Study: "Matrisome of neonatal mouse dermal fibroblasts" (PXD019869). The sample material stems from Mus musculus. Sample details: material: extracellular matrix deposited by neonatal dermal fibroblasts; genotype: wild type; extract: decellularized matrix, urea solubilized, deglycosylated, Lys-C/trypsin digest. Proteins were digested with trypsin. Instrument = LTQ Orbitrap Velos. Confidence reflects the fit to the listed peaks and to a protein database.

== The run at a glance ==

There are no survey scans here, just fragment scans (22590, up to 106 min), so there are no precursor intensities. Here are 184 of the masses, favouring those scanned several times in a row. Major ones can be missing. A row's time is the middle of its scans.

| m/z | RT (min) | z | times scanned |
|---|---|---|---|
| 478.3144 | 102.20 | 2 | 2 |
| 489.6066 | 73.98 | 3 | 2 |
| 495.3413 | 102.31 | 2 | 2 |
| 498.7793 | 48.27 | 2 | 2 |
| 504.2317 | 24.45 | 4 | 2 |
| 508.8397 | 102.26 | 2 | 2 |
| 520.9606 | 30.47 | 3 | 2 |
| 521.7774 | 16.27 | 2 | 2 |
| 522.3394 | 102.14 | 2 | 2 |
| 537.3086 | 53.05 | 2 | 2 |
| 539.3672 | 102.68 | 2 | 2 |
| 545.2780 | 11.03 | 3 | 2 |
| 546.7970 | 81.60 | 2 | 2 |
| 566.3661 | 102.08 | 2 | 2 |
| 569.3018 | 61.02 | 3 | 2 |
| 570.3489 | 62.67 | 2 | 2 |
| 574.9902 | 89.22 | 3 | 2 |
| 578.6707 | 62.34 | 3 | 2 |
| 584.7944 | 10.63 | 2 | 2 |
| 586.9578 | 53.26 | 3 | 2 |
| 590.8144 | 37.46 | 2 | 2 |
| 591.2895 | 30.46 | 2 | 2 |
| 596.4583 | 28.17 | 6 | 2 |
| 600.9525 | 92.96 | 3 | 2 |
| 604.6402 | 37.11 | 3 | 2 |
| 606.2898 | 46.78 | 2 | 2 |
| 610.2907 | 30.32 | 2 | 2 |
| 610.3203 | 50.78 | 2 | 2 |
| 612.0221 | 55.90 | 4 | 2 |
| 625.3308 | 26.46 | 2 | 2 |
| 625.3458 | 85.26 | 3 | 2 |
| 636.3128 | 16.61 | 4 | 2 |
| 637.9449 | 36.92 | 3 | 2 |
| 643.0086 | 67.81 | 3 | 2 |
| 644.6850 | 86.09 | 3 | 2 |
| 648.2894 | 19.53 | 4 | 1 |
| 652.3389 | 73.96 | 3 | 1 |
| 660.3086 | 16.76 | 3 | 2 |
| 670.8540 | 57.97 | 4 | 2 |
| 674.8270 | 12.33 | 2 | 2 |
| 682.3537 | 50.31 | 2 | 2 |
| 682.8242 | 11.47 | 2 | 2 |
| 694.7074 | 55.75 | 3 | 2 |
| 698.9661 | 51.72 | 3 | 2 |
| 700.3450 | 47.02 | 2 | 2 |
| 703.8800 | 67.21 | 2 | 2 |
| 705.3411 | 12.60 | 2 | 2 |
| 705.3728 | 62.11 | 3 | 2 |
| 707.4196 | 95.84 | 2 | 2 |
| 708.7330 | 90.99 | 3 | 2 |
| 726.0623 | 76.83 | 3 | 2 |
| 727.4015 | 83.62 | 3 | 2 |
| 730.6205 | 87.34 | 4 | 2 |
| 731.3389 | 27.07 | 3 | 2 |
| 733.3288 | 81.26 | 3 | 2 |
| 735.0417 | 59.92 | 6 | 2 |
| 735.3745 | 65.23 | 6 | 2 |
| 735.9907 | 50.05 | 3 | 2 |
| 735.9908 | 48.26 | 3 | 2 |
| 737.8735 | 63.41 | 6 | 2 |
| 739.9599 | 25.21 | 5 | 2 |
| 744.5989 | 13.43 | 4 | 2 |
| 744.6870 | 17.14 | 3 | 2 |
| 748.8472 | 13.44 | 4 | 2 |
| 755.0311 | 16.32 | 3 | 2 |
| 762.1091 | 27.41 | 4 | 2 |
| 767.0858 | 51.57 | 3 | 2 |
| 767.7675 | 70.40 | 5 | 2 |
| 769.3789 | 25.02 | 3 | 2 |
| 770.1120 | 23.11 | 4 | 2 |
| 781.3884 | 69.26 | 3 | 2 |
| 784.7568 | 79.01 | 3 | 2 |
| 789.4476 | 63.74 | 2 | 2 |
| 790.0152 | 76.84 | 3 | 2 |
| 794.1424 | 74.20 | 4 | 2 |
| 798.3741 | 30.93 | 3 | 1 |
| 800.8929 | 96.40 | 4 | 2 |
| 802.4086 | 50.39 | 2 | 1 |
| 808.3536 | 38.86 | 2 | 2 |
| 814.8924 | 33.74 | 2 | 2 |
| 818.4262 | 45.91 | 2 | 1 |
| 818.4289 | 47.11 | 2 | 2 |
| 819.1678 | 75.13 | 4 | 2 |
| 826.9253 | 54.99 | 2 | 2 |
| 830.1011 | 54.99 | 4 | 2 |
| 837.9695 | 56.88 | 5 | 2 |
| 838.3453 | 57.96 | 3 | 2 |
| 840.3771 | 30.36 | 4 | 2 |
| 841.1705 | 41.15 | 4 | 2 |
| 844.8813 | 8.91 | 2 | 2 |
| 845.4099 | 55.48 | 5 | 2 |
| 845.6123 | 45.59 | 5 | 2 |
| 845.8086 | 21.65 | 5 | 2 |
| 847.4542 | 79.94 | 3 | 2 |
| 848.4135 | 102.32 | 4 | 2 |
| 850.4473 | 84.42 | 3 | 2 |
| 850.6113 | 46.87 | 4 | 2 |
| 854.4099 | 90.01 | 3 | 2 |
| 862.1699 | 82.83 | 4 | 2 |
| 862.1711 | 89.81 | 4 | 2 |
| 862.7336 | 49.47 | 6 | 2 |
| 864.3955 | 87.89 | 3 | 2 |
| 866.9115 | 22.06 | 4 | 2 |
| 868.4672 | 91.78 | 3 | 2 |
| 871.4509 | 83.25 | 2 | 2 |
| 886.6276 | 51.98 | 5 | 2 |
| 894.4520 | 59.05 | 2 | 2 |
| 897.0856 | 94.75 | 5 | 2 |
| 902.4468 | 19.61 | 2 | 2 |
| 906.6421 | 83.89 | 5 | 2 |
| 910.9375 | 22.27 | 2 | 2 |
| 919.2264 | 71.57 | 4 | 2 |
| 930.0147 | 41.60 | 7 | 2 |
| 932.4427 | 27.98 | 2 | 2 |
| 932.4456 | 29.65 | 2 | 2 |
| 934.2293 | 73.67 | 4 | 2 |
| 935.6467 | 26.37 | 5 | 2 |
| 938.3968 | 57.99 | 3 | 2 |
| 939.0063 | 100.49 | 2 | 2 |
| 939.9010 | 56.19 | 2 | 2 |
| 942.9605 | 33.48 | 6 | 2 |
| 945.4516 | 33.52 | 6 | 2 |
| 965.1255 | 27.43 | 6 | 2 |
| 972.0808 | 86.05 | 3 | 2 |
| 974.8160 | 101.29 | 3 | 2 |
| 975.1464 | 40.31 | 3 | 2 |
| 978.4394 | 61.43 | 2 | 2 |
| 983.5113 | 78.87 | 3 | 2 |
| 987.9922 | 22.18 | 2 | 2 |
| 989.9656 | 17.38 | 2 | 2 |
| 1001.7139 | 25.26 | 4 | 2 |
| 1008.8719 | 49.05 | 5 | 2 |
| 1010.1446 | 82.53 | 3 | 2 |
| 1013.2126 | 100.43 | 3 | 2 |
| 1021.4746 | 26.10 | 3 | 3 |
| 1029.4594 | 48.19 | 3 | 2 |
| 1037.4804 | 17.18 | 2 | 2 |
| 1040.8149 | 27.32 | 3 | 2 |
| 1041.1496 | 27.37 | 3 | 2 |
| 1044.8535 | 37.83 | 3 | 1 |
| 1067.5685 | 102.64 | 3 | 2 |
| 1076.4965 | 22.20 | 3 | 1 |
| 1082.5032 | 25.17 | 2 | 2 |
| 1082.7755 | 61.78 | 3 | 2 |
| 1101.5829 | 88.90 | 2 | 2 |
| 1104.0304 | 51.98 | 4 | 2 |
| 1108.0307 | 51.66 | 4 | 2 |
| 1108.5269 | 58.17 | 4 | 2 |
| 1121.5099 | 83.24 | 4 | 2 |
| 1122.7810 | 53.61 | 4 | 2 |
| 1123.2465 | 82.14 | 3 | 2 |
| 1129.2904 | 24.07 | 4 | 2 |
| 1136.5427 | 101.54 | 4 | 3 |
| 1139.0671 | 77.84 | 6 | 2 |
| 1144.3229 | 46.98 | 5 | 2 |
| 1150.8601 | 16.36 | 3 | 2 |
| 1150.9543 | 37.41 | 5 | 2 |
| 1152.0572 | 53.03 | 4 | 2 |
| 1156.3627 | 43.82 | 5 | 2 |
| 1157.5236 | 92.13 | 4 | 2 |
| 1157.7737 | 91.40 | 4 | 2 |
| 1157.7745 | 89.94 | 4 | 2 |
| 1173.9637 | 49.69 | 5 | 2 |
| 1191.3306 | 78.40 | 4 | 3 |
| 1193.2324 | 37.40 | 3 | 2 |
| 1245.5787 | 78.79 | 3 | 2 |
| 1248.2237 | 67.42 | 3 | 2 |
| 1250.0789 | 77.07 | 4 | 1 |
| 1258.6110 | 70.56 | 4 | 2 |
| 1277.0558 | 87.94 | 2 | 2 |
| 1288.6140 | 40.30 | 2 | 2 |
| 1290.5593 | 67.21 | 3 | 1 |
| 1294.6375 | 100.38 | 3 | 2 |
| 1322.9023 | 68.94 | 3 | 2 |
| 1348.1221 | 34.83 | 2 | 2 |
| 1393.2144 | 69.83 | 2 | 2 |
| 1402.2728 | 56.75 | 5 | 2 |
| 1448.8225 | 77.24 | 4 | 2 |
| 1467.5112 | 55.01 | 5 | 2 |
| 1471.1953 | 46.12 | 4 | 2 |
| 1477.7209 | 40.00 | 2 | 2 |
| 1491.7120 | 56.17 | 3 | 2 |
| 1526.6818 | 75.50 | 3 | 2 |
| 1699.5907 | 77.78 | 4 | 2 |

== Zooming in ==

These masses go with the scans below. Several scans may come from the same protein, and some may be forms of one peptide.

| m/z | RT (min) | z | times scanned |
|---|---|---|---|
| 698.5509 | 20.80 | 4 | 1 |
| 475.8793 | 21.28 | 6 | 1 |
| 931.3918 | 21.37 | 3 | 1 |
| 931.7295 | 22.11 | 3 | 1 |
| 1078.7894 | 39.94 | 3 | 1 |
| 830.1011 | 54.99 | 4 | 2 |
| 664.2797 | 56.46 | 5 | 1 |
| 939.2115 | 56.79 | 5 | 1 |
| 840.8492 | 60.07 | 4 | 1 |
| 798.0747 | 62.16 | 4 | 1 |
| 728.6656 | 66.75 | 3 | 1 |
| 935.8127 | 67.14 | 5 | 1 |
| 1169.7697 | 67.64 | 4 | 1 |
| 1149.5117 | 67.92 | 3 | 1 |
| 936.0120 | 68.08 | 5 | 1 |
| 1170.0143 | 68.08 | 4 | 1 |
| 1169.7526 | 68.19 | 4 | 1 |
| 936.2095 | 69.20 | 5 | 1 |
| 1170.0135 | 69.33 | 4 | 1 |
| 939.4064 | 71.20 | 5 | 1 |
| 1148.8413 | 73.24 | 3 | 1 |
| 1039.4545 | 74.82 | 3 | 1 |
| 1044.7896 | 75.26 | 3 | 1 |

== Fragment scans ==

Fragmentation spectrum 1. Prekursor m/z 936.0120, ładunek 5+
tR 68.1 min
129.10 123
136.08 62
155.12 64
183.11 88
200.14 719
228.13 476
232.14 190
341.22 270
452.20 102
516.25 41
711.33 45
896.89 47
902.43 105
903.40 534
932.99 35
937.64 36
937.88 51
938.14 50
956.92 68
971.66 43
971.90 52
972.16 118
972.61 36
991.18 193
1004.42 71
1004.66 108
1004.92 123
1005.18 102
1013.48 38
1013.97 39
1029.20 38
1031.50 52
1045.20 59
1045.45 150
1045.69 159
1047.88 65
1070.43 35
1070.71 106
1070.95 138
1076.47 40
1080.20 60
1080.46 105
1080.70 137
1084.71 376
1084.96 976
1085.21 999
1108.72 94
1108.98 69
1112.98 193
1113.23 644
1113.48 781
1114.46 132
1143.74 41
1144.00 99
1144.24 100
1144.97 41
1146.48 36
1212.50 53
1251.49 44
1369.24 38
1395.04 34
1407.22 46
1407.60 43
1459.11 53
Interpretation: NLIGTYMC(cam)IC(cam)GPGYQRRPDGEGC(cam)IDENEC(cam)QTKPGIC(cam)EN(deam)GR 0.60
Labelled peaks:
136.08	imm. Y
200.14	a2
228.13	b2
232.14	y2
341.22	b3
452.20	y8 2+
516.25	y9 2+
896.89	y15 2+
903.40	y8
1013.48	y9-H2O
1031.50	y9
1212.50	y21 2+

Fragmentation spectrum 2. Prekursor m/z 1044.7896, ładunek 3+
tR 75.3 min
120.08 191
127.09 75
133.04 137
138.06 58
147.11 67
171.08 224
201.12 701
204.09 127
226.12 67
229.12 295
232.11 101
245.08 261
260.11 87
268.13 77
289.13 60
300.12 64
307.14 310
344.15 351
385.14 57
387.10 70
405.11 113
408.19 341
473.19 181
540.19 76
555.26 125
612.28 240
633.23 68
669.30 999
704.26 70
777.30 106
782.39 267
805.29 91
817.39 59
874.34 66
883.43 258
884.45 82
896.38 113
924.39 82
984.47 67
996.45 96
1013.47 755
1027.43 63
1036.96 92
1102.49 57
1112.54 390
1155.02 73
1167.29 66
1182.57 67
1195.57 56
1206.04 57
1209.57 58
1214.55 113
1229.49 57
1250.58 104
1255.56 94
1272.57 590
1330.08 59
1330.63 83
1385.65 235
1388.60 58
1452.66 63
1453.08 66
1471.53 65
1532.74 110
Interpretation: not identified

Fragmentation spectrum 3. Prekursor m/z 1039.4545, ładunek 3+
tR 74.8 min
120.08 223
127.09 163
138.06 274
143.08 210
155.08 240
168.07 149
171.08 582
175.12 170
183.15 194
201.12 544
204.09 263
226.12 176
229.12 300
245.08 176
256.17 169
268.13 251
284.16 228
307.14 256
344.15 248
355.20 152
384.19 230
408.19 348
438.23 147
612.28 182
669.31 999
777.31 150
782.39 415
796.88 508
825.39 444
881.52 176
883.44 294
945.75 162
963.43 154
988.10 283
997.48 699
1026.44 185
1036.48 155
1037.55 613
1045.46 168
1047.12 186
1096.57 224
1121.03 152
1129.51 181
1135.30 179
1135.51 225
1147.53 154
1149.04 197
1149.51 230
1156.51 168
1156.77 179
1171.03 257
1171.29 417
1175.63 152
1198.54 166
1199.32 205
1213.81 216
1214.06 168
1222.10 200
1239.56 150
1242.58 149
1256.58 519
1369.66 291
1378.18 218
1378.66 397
Interpretation: DLDEC(cam)ATKQHNC(cam)QFLC(cam)VNTIGGFTC(cam)K 0.99
Labelled peaks:
120.08	imm. F
201.12	a2
229.12	b2
307.14	y2
344.15	b3
408.19	y3
612.28	y5
669.31	y6
782.39	y7
883.44	y8
963.43	y24 3+
997.48	y9
1147.53	y19-H2O 2+
1239.56	y11-NH3
1242.58	y21 2+
1256.58	y11
1369.66	y12

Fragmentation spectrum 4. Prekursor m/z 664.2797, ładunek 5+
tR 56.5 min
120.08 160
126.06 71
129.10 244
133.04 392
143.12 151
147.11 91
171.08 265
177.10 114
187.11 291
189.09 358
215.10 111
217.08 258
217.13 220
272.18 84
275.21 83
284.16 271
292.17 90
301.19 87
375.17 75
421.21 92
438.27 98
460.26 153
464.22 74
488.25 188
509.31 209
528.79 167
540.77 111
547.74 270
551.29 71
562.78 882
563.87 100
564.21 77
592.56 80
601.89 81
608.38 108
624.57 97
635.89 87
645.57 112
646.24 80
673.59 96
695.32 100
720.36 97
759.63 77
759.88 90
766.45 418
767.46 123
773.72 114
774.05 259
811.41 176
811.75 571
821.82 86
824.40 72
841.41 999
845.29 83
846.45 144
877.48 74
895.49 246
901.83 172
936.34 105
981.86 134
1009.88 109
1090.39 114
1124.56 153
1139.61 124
Interpretation: SEC(cam)C(cam)C(cam)DGGRGWGPHC(cam)EIC(cam)PFEGTVAYKK 0.90
Labelled peaks:
120.08	imm. F
129.10	y1-H2O
133.04	imm. C(cam)
147.11	y1
189.09	a2
217.08	b2
275.21	y2
438.27	y3
509.31	y4
608.38	y5
635.89	b16 3+
673.59	b17 3+
766.45	y7
877.48	y8-H2O
895.49	y8
1009.88	b17 2+
1139.61	y10

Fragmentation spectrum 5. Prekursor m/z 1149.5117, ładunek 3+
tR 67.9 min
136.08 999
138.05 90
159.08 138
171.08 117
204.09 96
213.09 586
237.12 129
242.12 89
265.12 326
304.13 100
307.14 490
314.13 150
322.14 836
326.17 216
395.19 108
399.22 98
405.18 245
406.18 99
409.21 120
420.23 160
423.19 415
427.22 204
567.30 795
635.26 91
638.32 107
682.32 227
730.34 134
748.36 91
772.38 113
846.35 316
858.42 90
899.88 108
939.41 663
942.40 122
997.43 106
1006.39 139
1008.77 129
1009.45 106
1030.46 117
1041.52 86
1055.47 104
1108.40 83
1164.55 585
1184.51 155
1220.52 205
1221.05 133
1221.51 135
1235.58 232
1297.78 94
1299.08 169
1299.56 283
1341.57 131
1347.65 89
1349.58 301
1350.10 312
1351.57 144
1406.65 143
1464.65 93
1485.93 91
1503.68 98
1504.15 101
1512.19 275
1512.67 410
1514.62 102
Interpretation: TGYTPDITGTAC(cam)VDLNEC(cam)NQAPKPC(cam)N(deam)FIC(cam)K picked at isotope +1 0.30 or TGYTPDITGTAC(cam)VDLN(deam)EC(cam)NQAPKPC(cam)N(deam)FIC(cam)K 0.25 or TGYTPDITGTAC(cam)VDLNEC(cam)N(deam)QAPKPC(cam)N(deam)FIC(cam)K 0.20 or TGYTPDITGTAC(cam)VDLNEC(cam)NQ(deam)APKPC(cam)N(deam)FIC(cam)K 0.10
Labelled peaks (best match):
136.08	imm. Y
159.08	b2
213.09	int PD
237.12	int YT-CO
265.12	int YT
304.13	b3-H2O
307.14	y2
314.13	int TPD
322.14	b3
326.17	int PDI
395.19	a4
405.18	b4-H2O
420.23	y3
423.19	b4
427.22	int TPDI
567.30	y4
635.26	b6
682.32	y5
730.34	b7-H2O
748.36	b7
939.41	y7
997.43	y16 2+
1164.55	y9
1184.51	y19 2+
1220.52	b12-H2O
1235.58	y10
1299.08	y22 2+
1349.58	y23 2+
1503.68	y26-NH3 2+
1512.19	y26 2+

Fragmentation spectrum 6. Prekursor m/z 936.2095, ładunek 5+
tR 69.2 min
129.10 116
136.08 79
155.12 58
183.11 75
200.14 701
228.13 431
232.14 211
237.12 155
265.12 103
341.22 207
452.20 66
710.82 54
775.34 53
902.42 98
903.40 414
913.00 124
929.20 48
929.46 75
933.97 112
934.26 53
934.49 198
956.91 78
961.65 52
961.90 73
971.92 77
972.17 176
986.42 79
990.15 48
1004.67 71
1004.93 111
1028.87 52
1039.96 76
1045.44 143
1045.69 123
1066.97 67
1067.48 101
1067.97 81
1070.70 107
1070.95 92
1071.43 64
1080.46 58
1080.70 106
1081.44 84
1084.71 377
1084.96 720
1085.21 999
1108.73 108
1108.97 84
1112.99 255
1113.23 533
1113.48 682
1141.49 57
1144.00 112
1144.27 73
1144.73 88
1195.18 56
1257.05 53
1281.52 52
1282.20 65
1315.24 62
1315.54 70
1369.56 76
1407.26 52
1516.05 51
Interpretation: NLIGTYMC(cam)IC(cam)GPGYQRRPDGEGC(cam)IDENEC(cam)QTKPGIC(cam)EN(deam)GR picked at isotope +1 0.50 or NLIGTYMC(cam)IC(cam)GPGYQRRPDGEGC(cam)IDEN(deam)EC(cam)QTKPGIC(cam)EN(deam)GR 0.05
Labelled peaks (best match):
136.08	imm. Y
200.14	a2
228.13	b2
232.14	y2
341.22	b3
452.20	y8 2+
710.82	y12 2+
775.34	y13 2+
903.40	y8
1080.46	y27 3+

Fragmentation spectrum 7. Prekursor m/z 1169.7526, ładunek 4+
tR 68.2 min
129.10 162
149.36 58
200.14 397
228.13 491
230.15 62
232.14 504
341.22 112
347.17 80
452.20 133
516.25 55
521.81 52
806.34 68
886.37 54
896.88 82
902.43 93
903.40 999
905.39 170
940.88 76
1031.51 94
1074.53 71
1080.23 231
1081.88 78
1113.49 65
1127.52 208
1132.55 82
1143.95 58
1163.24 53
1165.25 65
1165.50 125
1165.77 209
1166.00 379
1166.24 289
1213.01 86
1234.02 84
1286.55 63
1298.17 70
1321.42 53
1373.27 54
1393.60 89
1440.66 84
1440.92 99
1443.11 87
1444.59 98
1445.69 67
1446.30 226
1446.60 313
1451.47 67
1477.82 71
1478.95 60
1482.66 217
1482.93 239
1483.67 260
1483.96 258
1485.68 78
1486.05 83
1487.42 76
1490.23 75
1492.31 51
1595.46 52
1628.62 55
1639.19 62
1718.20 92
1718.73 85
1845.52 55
Interpretation: NLIGTYMC(cam)IC(cam)GPGYQRRPDGEGC(cam)IDENEC(cam)QTKPGIC(cam)EN(deam)GR 0.60
Labelled peaks:
200.14	a2
228.13	b2
232.14	y2
341.22	b3
347.17	y3
452.20	y8 2+
516.25	y9 2+
806.34	y7
886.37	y8-NH3
896.88	y15 2+
903.40	y8
1031.51	y9
1132.55	y10
1165.25	prec-H2O 4+
1165.50	prec-NH3 4+

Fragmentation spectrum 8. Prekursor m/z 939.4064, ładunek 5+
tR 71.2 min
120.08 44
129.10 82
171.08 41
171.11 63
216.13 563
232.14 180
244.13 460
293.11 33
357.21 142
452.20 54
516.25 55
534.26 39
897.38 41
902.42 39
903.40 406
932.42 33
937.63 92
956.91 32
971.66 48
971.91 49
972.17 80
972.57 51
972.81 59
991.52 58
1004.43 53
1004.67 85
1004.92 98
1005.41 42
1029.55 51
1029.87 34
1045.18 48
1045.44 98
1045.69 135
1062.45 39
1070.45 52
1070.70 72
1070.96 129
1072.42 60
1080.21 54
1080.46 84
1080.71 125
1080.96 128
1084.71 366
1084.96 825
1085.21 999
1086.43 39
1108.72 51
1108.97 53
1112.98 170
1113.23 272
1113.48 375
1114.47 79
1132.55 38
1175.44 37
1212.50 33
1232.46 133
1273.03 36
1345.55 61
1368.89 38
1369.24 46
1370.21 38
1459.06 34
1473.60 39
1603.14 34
Interpretation: NLIGTYMC(cam)IC(cam)GP(ox)GYQ(deam)RRPDGEGC(cam)IDENEC(cam)QTKPGIC(cam)EN(deam)GR 0.20 or NLIGTYM(ox)C(cam)IC(cam)GPGYQRRPDGEGC(cam)IDENEC(cam)QTKPGIC(cam)EN(deam)GR picked at isotope +1 0.20 or NLIGTYM(ox)C(cam)IC(cam)GPGYQRRPDGEGC(cam)IDEN(deam)EC(cam)QTKPGIC(cam)EN(deam)GR 0.10
Labelled peaks (best match):
232.14	y2
452.20	y8 2+
516.25	y9 2+
903.40	y8
1132.55	y10
1212.50	y21 2+

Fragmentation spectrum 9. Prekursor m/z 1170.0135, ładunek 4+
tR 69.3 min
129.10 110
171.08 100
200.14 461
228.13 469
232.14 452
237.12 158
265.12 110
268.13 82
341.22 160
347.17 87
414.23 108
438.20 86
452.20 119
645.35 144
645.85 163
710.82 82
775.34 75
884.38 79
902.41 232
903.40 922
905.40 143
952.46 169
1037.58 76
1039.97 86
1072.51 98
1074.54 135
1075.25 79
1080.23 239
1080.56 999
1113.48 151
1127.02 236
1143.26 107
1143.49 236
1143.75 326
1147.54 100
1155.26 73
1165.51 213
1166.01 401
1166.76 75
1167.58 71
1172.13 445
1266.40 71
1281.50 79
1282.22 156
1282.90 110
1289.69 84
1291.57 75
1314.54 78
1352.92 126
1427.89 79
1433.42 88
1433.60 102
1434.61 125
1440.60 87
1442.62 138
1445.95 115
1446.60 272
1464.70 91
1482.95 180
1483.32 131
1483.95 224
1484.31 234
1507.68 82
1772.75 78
Interpretation: NLIGTYMC(cam)IC(cam)GPGYQRRPDGEGC(cam)IDENEC(cam)QTKPGIC(cam)EN(deam)GR picked at isotope +1 0.85
Labelled peaks:
200.14	a2
228.13	b2
232.14	y2
341.22	b3
347.17	y3
452.20	y8 2+
710.82	y12 2+
775.34	y13 2+
903.40	y8
1127.02	b19 2+
1165.51	prec-NH3 4+
1445.95	y37 3+
1772.75	b30 2+

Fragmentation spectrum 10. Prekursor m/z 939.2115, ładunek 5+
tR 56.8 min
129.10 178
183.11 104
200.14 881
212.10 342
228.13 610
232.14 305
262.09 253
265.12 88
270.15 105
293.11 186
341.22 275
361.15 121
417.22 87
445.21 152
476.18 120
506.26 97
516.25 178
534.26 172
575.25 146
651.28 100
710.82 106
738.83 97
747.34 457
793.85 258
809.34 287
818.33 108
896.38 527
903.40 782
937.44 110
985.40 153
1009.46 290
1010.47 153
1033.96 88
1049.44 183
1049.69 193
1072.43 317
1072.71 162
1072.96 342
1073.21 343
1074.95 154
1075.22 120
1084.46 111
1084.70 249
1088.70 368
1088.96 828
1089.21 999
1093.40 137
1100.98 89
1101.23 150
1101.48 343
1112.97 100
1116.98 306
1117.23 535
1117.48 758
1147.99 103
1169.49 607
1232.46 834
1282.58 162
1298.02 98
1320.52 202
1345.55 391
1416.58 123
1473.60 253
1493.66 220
Interpretation: NLIGTYMC(cam)IC(cam)GP(ox)GYQRRPDGEGC(cam)IDENEC(cam)QTKPGIC(cam)EN(deam)GR 0.50
Labelled peaks:
200.14	a2
228.13	b2
232.14	y2
341.22	b3
516.25	y9 2+
710.82	y12 2+
903.40	y8

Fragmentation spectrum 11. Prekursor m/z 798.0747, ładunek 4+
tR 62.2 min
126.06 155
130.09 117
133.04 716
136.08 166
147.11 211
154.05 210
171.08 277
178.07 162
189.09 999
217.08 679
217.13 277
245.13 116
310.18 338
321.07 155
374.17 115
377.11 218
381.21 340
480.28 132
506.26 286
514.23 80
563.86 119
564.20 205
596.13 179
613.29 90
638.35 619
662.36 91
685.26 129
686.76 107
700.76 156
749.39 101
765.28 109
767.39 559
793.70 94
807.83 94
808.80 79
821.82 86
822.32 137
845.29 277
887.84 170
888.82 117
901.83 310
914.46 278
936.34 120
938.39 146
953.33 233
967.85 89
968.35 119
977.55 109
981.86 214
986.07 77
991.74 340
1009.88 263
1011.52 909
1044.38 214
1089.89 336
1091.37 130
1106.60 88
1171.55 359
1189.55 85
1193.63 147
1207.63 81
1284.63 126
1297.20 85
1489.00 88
Against scan 4, this peptide measures about 128.09 Da lighter. Shared peaks include scan 4's b2, b17 2+ and y1. Moved by the same mass: that scan's y3 to 310.18 (y2 here), y4 to 381.21 (y3 here), y5 to 480.28 (y4 here), y7 to 638.35 (y6 here), y8 to 767.39 (y7 here).
Interpretation: SEC(cam)C(cam)C(cam)DGGRGWGPHC(cam)EIC(cam)PFEGTVAYK 0.99
Labelled peaks:
130.09	y1-NH3
133.04	imm. C(cam)
136.08	imm. Y
147.11	y1
189.09	a2
217.08	b2
217.13	int PF-CO
245.13	int PF
310.18	y2
321.07	int C(cam)C(cam)
374.17	int PFE
377.11	b3
381.21	y3
480.28	y4
506.26	y9 2+
596.13	int C(cam)C(cam)C(cam)D
638.35	y6
749.39	y7-H2O
767.39	y7
888.82	b15 2+
914.46	y8
938.39	y24 3+
953.33	b16 2+
991.74	y25 3+
1009.88	b17 2+
1011.52	y9
1089.89	b18 2+
1171.55	y10
1189.55	y21 2+
1284.63	y11

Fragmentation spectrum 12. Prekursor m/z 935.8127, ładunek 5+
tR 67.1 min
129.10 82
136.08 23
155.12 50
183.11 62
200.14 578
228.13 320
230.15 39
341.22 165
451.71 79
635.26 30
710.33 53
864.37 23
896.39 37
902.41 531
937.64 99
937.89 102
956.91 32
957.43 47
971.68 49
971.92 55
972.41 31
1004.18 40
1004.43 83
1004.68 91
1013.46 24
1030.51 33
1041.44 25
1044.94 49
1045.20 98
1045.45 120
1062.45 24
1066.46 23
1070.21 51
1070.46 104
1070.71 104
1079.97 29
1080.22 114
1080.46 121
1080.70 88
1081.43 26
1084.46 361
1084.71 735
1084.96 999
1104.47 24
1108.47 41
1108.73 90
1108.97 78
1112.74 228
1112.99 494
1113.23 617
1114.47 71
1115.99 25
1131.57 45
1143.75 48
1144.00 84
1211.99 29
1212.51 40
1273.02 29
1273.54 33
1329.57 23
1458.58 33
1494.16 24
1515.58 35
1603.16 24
Interpretation: NLIGTYMC(cam)IC(cam)GPGYQRRPDGEGC(cam)IDENEC(cam)QTKPGIC(cam)ENGR 0.60
Labelled peaks:
136.08	imm. Y
200.14	a2
228.13	b2
341.22	b3
451.71	y8 2+
635.26	y5
710.33	y12 2+
896.39	y15 2+
902.41	y8
1030.51	y9
1131.57	y10

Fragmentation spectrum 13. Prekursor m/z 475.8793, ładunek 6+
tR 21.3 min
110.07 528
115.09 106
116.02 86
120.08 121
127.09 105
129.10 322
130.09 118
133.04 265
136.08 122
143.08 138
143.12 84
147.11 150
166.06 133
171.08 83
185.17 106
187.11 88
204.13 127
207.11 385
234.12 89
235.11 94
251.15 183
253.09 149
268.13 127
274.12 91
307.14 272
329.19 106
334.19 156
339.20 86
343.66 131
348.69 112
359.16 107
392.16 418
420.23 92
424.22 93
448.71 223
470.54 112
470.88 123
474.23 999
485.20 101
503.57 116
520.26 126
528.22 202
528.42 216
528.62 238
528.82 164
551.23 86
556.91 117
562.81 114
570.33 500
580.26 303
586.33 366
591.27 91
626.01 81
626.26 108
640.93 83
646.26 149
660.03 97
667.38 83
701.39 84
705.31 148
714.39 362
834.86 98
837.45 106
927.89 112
Interpretation: VIHDVC(cam)RN(deam)GEC(cam)VNDRGSYHC(cam)IC(cam)K picked at isotope +1 0.90
Labelled peaks:
110.07	imm. H
129.10	y1-H2O
130.09	y1-NH3
133.04	imm. C(cam)
136.08	imm. Y
147.11	y1
185.17	a2
307.14	y2
359.16	y5 2+
420.23	y3
470.54	y11 3+
470.88	y11 3+ iso1
503.57	y12 3+
556.91	y13 3+
580.26	y4
591.27	b10 2+
705.31	y11 2+
834.86	y13 2+
927.89	y15 2+

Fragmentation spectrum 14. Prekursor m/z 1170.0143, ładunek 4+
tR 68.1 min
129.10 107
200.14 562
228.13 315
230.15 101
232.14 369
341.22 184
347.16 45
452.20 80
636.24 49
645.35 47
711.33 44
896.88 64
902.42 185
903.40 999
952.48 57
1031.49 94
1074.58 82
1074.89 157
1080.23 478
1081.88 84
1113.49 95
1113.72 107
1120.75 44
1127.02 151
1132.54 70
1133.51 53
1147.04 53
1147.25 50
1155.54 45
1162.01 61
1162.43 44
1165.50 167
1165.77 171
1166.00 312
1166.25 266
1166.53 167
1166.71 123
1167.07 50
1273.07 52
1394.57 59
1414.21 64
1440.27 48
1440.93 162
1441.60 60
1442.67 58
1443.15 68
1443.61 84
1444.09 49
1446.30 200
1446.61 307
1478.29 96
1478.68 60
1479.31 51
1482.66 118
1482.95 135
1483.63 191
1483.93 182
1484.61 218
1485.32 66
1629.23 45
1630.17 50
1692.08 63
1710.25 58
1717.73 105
Interpretation: NLIGTYMC(cam)IC(cam)GPGYQRRPDGEGC(cam)IDENEC(cam)QTKPGIC(cam)EN(deam)GR picked at isotope +1 0.90
Labelled peaks:
200.14	a2
228.13	b2
232.14	y2
341.22	b3
452.20	y8 2+
636.24	y5
896.88	y15 2+
903.40	y8
1031.49	y9
1127.02	b19 2+
1132.54	y10
1155.54	b20 2+
1165.50	prec-NH3 4+
1483.63	y38 3+

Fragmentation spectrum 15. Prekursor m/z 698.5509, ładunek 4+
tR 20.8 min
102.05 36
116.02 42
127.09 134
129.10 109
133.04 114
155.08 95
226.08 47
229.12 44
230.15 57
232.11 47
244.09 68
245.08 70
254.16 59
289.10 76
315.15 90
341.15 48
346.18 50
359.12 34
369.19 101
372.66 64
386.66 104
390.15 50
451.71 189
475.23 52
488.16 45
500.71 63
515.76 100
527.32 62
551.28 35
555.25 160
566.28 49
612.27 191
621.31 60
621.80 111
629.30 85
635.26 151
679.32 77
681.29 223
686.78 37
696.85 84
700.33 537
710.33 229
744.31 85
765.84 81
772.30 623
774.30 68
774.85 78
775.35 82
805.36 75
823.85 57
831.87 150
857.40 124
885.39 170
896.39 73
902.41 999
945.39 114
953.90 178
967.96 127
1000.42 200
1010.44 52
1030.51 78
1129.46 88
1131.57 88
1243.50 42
Interpretation: RPDGEGC(cam)IDENEC(cam)QTKPGIC(cam)ENGR 0.99
Labelled peaks:
102.05	imm. E
127.09	int PG-CO
133.04	imm. C(cam)
155.08	int PG
226.08	int EN-H2O
229.12	int ID
230.15	int TK
244.09	int EN
245.08	int DE
254.16	b2
289.10	int C(cam)Q
346.18	y3
359.12	int DEN
369.19	b3
386.66	b7 2+
390.15	int C(cam)QT
451.71	y8 2+
475.23	y4
488.16	int DENE
500.71	b9 2+
515.76	y9 2+
555.25	b5
566.28	y10 2+
612.27	b6
621.31	y11-H2O 2+
621.80	y11-NH3 2+
635.26	y5
686.78	b12 2+
710.33	y12 2+
744.31	a7
765.84	y13-H2O 2+
772.30	b7
774.85	y13 2+
775.35	y13 2+ iso1
805.36	y7
831.87	y14 2+
857.40	a8
885.39	b8
896.39	y15 2+
902.41	y8
945.39	b16 2+
953.90	y16 2+
1000.42	b9
1010.44	y17 2+
1030.51	y9
1129.46	b10
1131.57	y10
1243.50	b11

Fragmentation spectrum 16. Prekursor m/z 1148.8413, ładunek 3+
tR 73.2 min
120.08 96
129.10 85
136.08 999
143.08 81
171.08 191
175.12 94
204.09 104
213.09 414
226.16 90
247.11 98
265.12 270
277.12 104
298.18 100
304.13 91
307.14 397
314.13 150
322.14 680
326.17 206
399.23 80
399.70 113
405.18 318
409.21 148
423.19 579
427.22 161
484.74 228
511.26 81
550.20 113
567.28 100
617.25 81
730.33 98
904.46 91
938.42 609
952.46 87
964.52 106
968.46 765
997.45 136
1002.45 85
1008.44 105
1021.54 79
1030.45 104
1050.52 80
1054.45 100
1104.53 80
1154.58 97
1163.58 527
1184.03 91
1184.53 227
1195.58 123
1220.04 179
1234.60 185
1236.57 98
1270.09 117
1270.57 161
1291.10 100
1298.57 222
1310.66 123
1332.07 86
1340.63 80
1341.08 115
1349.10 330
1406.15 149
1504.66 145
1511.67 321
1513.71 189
Interpretation: TGYTPDITGTAC(cam)VDLNEC(cam)NQAPKPC(cam)NFIC(cam)K 0.90
Labelled peaks:
120.08	imm. F
129.10	y1-H2O
136.08	imm. Y
213.09	int PD
226.16	int PK
247.11	int YT-H2O
265.12	int YT
304.13	b3-H2O
307.14	y2
314.13	int TPD
322.14	b3
326.17	int PDI
405.18	b4-H2O
423.19	b4
427.22	int TPDI
617.25	b6-H2O
730.33	b7-H2O
938.42	y7
1054.45	y17 2+
1163.58	y9
1184.03	y19 2+
1184.53	y19 2+ iso1
1234.60	y10
1270.09	y21 2+
1298.57	y22 2+
1349.10	y23 2+
1504.66	b27-NH3 2+
1511.67	y26 2+

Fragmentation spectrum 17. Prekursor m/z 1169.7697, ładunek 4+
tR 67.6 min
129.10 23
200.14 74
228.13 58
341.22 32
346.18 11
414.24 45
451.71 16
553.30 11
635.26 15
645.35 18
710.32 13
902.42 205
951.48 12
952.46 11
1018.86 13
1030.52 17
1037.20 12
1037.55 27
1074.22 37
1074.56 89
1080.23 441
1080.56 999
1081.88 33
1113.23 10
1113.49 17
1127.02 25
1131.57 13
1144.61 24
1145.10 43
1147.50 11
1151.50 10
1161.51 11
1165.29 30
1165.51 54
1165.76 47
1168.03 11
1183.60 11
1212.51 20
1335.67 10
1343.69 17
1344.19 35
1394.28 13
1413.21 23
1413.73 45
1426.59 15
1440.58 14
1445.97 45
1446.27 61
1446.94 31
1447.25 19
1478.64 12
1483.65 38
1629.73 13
Interpretation: NLIGTYMC(cam)IC(cam)GPGYQRRPDGEGC(cam)IDENEC(cam)QTKPGIC(cam)ENGR picked at isotope +1 0.75 or NLIGTYMC(cam)IC(cam)GPGYQRRPDGEGC(cam)IDEN(deam)EC(cam)QTKPGIC(cam)ENGR 0.10
Either deamidation, or the instrument picked a heavier isotope.
Labelled peaks (best match):
200.14	a2
228.13	b2
341.22	b3
346.18	y3
451.71	y8 2+
635.26	y5
710.32	y12 2+
902.42	y8
1030.52	y9
1127.02	b19 2+
1131.57	y10
1426.59	y36 3+

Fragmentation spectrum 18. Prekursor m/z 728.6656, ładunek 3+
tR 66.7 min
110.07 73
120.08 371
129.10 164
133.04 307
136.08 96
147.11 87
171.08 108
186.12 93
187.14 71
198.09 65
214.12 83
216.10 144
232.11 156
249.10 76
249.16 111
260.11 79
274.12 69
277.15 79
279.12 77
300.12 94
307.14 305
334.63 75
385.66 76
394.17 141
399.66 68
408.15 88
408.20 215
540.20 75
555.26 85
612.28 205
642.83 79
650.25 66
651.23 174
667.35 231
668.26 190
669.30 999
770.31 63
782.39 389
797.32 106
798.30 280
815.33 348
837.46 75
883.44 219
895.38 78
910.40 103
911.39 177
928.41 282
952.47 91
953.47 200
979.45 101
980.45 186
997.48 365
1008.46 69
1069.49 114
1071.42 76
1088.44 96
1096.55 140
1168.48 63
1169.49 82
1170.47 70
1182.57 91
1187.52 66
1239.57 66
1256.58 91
Interpretation: QHNC(cam)QFLC(cam)VNTIGGFTC(cam)K 0.50 or QHNC(cam)QFLC(cam)VNTLGGFTC(cam)K 0.50
Mass alone cannot separate the I and L versions.
Labelled peaks (best match):
110.07	imm. H
120.08	imm. F
129.10	y1-H2O
133.04	imm. C(cam)
147.11	y1
186.12	int VN-CO
198.09	int NT-H2O
214.12	int VN
216.10	int NT
232.11	int C(cam)V-CO
249.10	b2-NH3
260.11	int C(cam)V
274.12	int LC(cam)
307.14	y2
334.63	b5 2+
399.66	b6-NH3 2+
540.20	b4
555.26	y4
612.28	y5
650.25	b5-H2O
651.23	b5-NH3
668.26	b5
669.30	y6
782.39	y7
797.32	b6-H2O
798.30	b6-NH3
815.33	b6
883.44	y8
910.40	b7-H2O
911.39	b7-NH3
928.41	b7
980.45	y9-NH3
997.48	y9
1071.42	b8-NH3
1088.44	b8
1096.55	y10
1169.49	b9-H2O
1187.52	b9
1256.58	y11

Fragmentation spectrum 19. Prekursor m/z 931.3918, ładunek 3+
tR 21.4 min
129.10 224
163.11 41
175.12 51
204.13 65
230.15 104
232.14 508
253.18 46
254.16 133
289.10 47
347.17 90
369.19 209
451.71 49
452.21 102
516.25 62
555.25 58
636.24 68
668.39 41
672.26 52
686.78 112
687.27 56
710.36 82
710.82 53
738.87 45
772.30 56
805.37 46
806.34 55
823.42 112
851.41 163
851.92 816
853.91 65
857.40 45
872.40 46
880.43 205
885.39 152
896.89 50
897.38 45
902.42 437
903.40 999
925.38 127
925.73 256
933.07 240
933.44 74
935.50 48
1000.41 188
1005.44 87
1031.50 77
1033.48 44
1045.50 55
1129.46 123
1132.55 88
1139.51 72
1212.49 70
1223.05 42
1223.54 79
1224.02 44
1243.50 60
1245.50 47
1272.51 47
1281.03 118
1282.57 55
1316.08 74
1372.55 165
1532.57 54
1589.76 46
Relative to scan 15, this peptide measures about 0.98 Da heavier. Shared peaks include scan 15's b3, b5, b7, b8, b9, b10, b11 and b12 2+. Moved by the same mass, divided by the ion's charge: that scan's y3 to 347.17, y5 to 636.24, y7 to 806.34, y8 to 903.40, y8 2+ to 452.21.
Interpretation: RPDGEGC(cam)IDENEC(cam)QTKPGIC(cam)EN(deam)GR 0.99
Labelled peaks:
175.12	y1
230.15	int TK
232.14	y2
254.16	b2
289.10	int C(cam)Q
347.17	y3
369.19	b3
452.21	y8 2+
516.25	y9 2+
555.25	b5
636.24	y5
686.78	b12 2+
710.82	y12 2+
772.30	b7
806.34	y7
885.39	b8
896.89	y15 2+
903.40	y8
925.73	prec-NH3 3+
1000.41	b9
1031.50	y9
1129.46	b10
1132.55	y10
1212.49	y21 2+
1243.50	b11
1272.51	b22-NH3 2+
1281.03	b22 2+
1372.55	b12
1532.57	b13

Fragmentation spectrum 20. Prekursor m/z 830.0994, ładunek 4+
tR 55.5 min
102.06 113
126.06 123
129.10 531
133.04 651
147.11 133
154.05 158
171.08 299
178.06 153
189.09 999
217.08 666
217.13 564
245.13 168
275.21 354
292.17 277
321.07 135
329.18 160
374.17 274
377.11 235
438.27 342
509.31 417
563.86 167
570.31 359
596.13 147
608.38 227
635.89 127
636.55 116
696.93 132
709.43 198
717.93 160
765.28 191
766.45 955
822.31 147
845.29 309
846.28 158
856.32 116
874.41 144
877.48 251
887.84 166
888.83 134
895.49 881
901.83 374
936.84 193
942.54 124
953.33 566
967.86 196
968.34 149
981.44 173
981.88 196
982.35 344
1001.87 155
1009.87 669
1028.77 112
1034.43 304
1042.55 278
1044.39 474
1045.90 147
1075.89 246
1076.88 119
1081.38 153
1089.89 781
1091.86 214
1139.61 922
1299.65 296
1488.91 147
The same neutral mass as scan 4, in a different charge state. The peaks in common include scan 4's y1, y2, y3, y4, y5, y7, y8 and y10.
Interpretation: SEC(cam)C(cam)C(cam)DGGRGWGPHC(cam)EIC(cam)PFEGTVAYKK 0.99
Labelled peaks:
102.06	imm. E
129.10	y1-H2O
133.04	imm. C(cam)
147.11	y1
189.09	a2
217.08	b2
217.13	int PF-CO
245.13	int PF
275.21	y2
292.17	int YK
321.07	int C(cam)C(cam)
329.18	int GTVA
374.17	int PFE
377.11	b3
438.27	y3
509.31	y4
570.31	y10 2+
596.13	int C(cam)C(cam)C(cam)D
608.38	y5
635.89	b16 3+
709.43	y6
766.45	y7
874.41	y23 3+
877.48	y8-H2O
895.49	y8
953.33	b16 2+
1009.87	b17 2+
1034.43	y26 3+
1042.55	y9
1081.38	b18-NH3 2+
1089.89	b18 2+
1139.61	y10
1299.65	y11

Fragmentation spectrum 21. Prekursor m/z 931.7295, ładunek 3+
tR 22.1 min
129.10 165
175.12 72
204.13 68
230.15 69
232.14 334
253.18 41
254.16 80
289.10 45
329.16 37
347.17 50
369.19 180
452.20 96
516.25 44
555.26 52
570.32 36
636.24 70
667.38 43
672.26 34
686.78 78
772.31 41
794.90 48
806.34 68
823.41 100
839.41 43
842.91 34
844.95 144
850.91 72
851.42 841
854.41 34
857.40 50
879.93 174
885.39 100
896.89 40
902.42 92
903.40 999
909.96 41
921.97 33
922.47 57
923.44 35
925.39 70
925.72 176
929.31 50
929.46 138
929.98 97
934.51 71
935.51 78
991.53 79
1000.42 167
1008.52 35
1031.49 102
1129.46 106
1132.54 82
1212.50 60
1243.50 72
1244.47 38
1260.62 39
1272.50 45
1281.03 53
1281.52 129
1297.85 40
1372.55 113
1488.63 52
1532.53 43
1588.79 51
Interpretation: RPDGEGC(cam)IDENEC(cam)QTKPGIC(cam)EN(deam)GR picked at isotope +1 0.90
Labelled peaks:
175.12	y1
230.15	int TK
232.14	y2
254.16	b2
289.10	int C(cam)Q
329.16	y3-H2O
347.17	y3
369.19	b3
452.20	y8 2+
516.25	y9 2+
555.26	b5
636.24	y5
672.26	int PGIC(cam)EN(deam)
686.78	b12 2+
772.31	b7
806.34	y7
857.40	a8
885.39	b8
896.89	y15 2+
903.40	y8
925.39	prec-H2O 3+
925.72	prec-NH3 3+
1000.42	b9
1031.49	y9
1129.46	b10
1132.54	y10
1212.50	y21 2+
1243.50	b11
1260.62	y11
1272.50	b22-NH3 2+
1281.03	b22 2+
1372.55	b12

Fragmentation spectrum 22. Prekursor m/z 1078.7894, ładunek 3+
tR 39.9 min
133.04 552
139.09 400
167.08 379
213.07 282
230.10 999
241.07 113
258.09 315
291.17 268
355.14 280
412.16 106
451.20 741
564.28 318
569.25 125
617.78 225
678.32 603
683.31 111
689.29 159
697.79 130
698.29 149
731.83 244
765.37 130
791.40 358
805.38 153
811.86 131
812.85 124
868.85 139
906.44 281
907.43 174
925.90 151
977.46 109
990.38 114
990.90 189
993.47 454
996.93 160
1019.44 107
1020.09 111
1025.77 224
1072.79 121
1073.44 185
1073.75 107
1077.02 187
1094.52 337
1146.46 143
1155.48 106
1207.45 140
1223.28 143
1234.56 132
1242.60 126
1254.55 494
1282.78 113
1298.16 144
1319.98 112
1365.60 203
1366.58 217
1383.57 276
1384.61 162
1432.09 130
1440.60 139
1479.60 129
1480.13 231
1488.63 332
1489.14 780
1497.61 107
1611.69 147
Interpretation: C(cam)PPGFTQHHTAC(cam)IDNN(deam)EC(cam)TSDINLC(cam)GSK 0.35 or C(cam)PPGFTQHHTAC(cam)IDN(deam)NEC(cam)TSDINLC(cam)GSK 0.35 or C(cam)PPGFTQHHTAC(cam)IDNNEC(cam)TSDINLC(cam)GSK picked at isotope +1 0.20
Labelled peaks (best match):
133.04	a1
230.10	a2
258.09	b2
291.17	y3
355.14	b3
412.16	b4
451.20	y4
564.28	y5
617.78	b11 2+
678.32	y6
689.29	b12-NH3 2+
697.79	b12 2+
698.29	b12 2+ iso1
791.40	y7
811.86	b14 2+
868.85	b15 2+
906.44	y8
990.90	b17 2+
993.47	y9
1072.79	prec-H2O 3+
1094.52	y10
1146.46	b10-NH3
1155.48	y20 2+
1234.56	b11
1254.55	y11
1365.60	y12-H2O
1366.58	y12-NH3
1383.57	y12
1432.09	y25-NH3 2+
1440.60	y25 2+
1480.13	y26-H2O 2+
1489.14	y26 2+

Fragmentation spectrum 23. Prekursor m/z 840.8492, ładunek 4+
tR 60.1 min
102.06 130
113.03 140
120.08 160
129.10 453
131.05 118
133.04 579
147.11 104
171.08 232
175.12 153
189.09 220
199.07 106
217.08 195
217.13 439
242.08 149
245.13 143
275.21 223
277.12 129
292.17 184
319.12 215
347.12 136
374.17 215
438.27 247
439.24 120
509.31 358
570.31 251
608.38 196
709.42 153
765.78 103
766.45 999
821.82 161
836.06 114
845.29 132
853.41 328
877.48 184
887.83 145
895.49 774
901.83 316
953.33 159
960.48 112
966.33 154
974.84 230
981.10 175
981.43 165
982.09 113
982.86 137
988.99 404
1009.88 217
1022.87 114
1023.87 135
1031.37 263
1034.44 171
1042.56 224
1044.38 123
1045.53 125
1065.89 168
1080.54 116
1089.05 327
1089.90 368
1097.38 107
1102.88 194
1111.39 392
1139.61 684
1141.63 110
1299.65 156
Interpretation: (carb)-SEC(cam)C(cam)C(cam)DGGRGWGPHC(cam)EIC(cam)PFEGTVAYKK 0.45
Labelled peaks:
102.06	imm. E
120.08	imm. F
129.10	y1-H2O
131.05	b1
133.04	imm. C(cam)
147.11	y1
217.13	int PF-CO
242.08	b2-H2O
245.13	int PF
275.21	y2
277.12	int FE
292.17	int YK
374.17	int PFE
438.27	y3
439.24	y8-H2O 2+
509.31	y4
570.31	y10 2+
608.38	y5
709.42	y6
766.45	y7
836.06	y22 3+
877.48	y8-H2O
895.49	y8
966.33	b16-NH3 2+
974.84	b16 2+
981.10	y25 3+
1022.87	b17-NH3 2+
1031.37	b17 2+
1034.44	y26 3+
1042.56	y9
1102.88	b18-NH3 2+
1111.39	b18 2+
1139.61	y10
1299.65	y11

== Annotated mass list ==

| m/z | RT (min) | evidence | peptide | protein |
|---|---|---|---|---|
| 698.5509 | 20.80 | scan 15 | RPDGEGC(cam)IDENEC(cam)QTKPGIC(cam)ENGR | Fbn1 |
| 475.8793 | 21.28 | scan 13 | VIHDVC(cam)RN(deam)GEC(cam)VNDRGSYHC(cam)IC(cam)K picked at isotope +1 | Fbn1 |
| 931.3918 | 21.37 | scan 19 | RPDGEGC(cam)IDENEC(cam)QTKPGIC(cam)EN(deam)GR | Fbn1 |
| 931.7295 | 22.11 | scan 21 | RPDGEGC(cam)IDENEC(cam)QTKPGIC(cam)EN(deam)GR picked at isotope +1 | Fbn1 |
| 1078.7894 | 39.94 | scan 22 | C(cam)PPGFTQHHTAC(cam)IDNN(deam)EC(cam)TSDINLC(cam)GSK (modification uncertain) | Fbn1 |
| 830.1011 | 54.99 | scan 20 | SEC(cam)C(cam)C(cam)DGGRGWGPHC(cam)EIC(cam)PFEGTVAYKK | Fbn1 |
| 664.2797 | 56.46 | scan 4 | SEC(cam)C(cam)C(cam)DGGRGWGPHC(cam)EIC(cam)PFEGTVAYKK | Fbn1 |
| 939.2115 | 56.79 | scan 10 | NLIGTYMC(cam)IC(cam)GP(ox)GYQRRPDGEGC(cam)IDENEC(cam)QTKPGIC(cam)EN(deam)GR (uncertain) | Fbn1, if the peptide is right |
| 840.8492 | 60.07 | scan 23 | (carb)-SEC(cam)C(cam)C(cam)DGGRGWGPHC(cam)EIC(cam)PFEGTVAYKK (only a guess) | Fbn1, if the peptide is right |
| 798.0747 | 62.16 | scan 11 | SEC(cam)C(cam)C(cam)DGGRGWGPHC(cam)EIC(cam)PFEGTVAYK | Fbn1 |
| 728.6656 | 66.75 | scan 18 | QHNC(cam)QFLC(cam)VNTIGGFTC(cam)K (I or L uncertain) | Fbn1 (or a close relative) |
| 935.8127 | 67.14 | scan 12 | NLIGTYMC(cam)IC(cam)GPGYQRRPDGEGC(cam)IDENEC(cam)QTKPGIC(cam)ENGR (uncertain) | Fbn1, if the peptide is right |
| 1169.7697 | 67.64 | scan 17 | NLIGTYMC(cam)IC(cam)GPGYQRRPDGEGC(cam)IDENEC(cam)QTKPGIC(cam)ENGR picked at isotope +1 (uncertain) | Fbn1 |
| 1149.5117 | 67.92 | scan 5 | TGYTPDITGTAC(cam)VDLNEC(cam)NQAPKPC(cam)N(deam)FIC(cam)K picked at isotope +1 (modification uncertain) | Fbn1 |
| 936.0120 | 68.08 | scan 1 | NLIGTYMC(cam)IC(cam)GPGYQRRPDGEGC(cam)IDENEC(cam)QTKPGIC(cam)EN(deam)GR (uncertain) | Fbn1, if the peptide is right |
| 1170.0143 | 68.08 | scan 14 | NLIGTYMC(cam)IC(cam)GPGYQRRPDGEGC(cam)IDENEC(cam)QTKPGIC(cam)EN(deam)GR picked at isotope +1 | Fbn1 |
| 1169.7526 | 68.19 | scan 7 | NLIGTYMC(cam)IC(cam)GPGYQRRPDGEGC(cam)IDENEC(cam)QTKPGIC(cam)EN(deam)GR (uncertain) | Fbn1, if the peptide is right |
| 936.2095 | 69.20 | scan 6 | NLIGTYMC(cam)IC(cam)GPGYQRRPDGEGC(cam)IDENEC(cam)QTKPGIC(cam)EN(deam)GR picked at isotope +1 (only a guess) | Fbn1, if the peptide is right |
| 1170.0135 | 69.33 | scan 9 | NLIGTYMC(cam)IC(cam)GPGYQRRPDGEGC(cam)IDENEC(cam)QTKPGIC(cam)EN(deam)GR picked at isotope +1 | Fbn1 |
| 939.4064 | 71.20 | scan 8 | NLIGTYMC(cam)IC(cam)GP(ox)GYQ(deam)RRPDGEGC(cam)IDENEC(cam)QTKPGIC(cam)EN(deam)GR (only a guess) | Fbn1, if the peptide is right |
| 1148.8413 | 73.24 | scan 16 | TGYTPDITGTAC(cam)VDLNEC(cam)NQAPKPC(cam)NFIC(cam)K | Fbn1 |
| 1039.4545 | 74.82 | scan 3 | DLDEC(cam)ATKQHNC(cam)QFLC(cam)VNTIGGFTC(cam)K | Fbn1 |
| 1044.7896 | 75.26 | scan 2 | unassigned | - |

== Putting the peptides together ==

- Scans 3, 4, 5, 9, 11, 13, 14, 15, 16, 17, 18, 19, 20, 21 and 22: 9 peptides of Fibrillin-1 (Fbn1, Q61554). These scans cover residues 2269-2308, 2363-2390, 2410-2462 and 2487-2540 of its 2873 residues. 1 of the peptides could also come from a close relative. Scans 1, 6, 7, 8, 10, 12 and 23 may belong here too.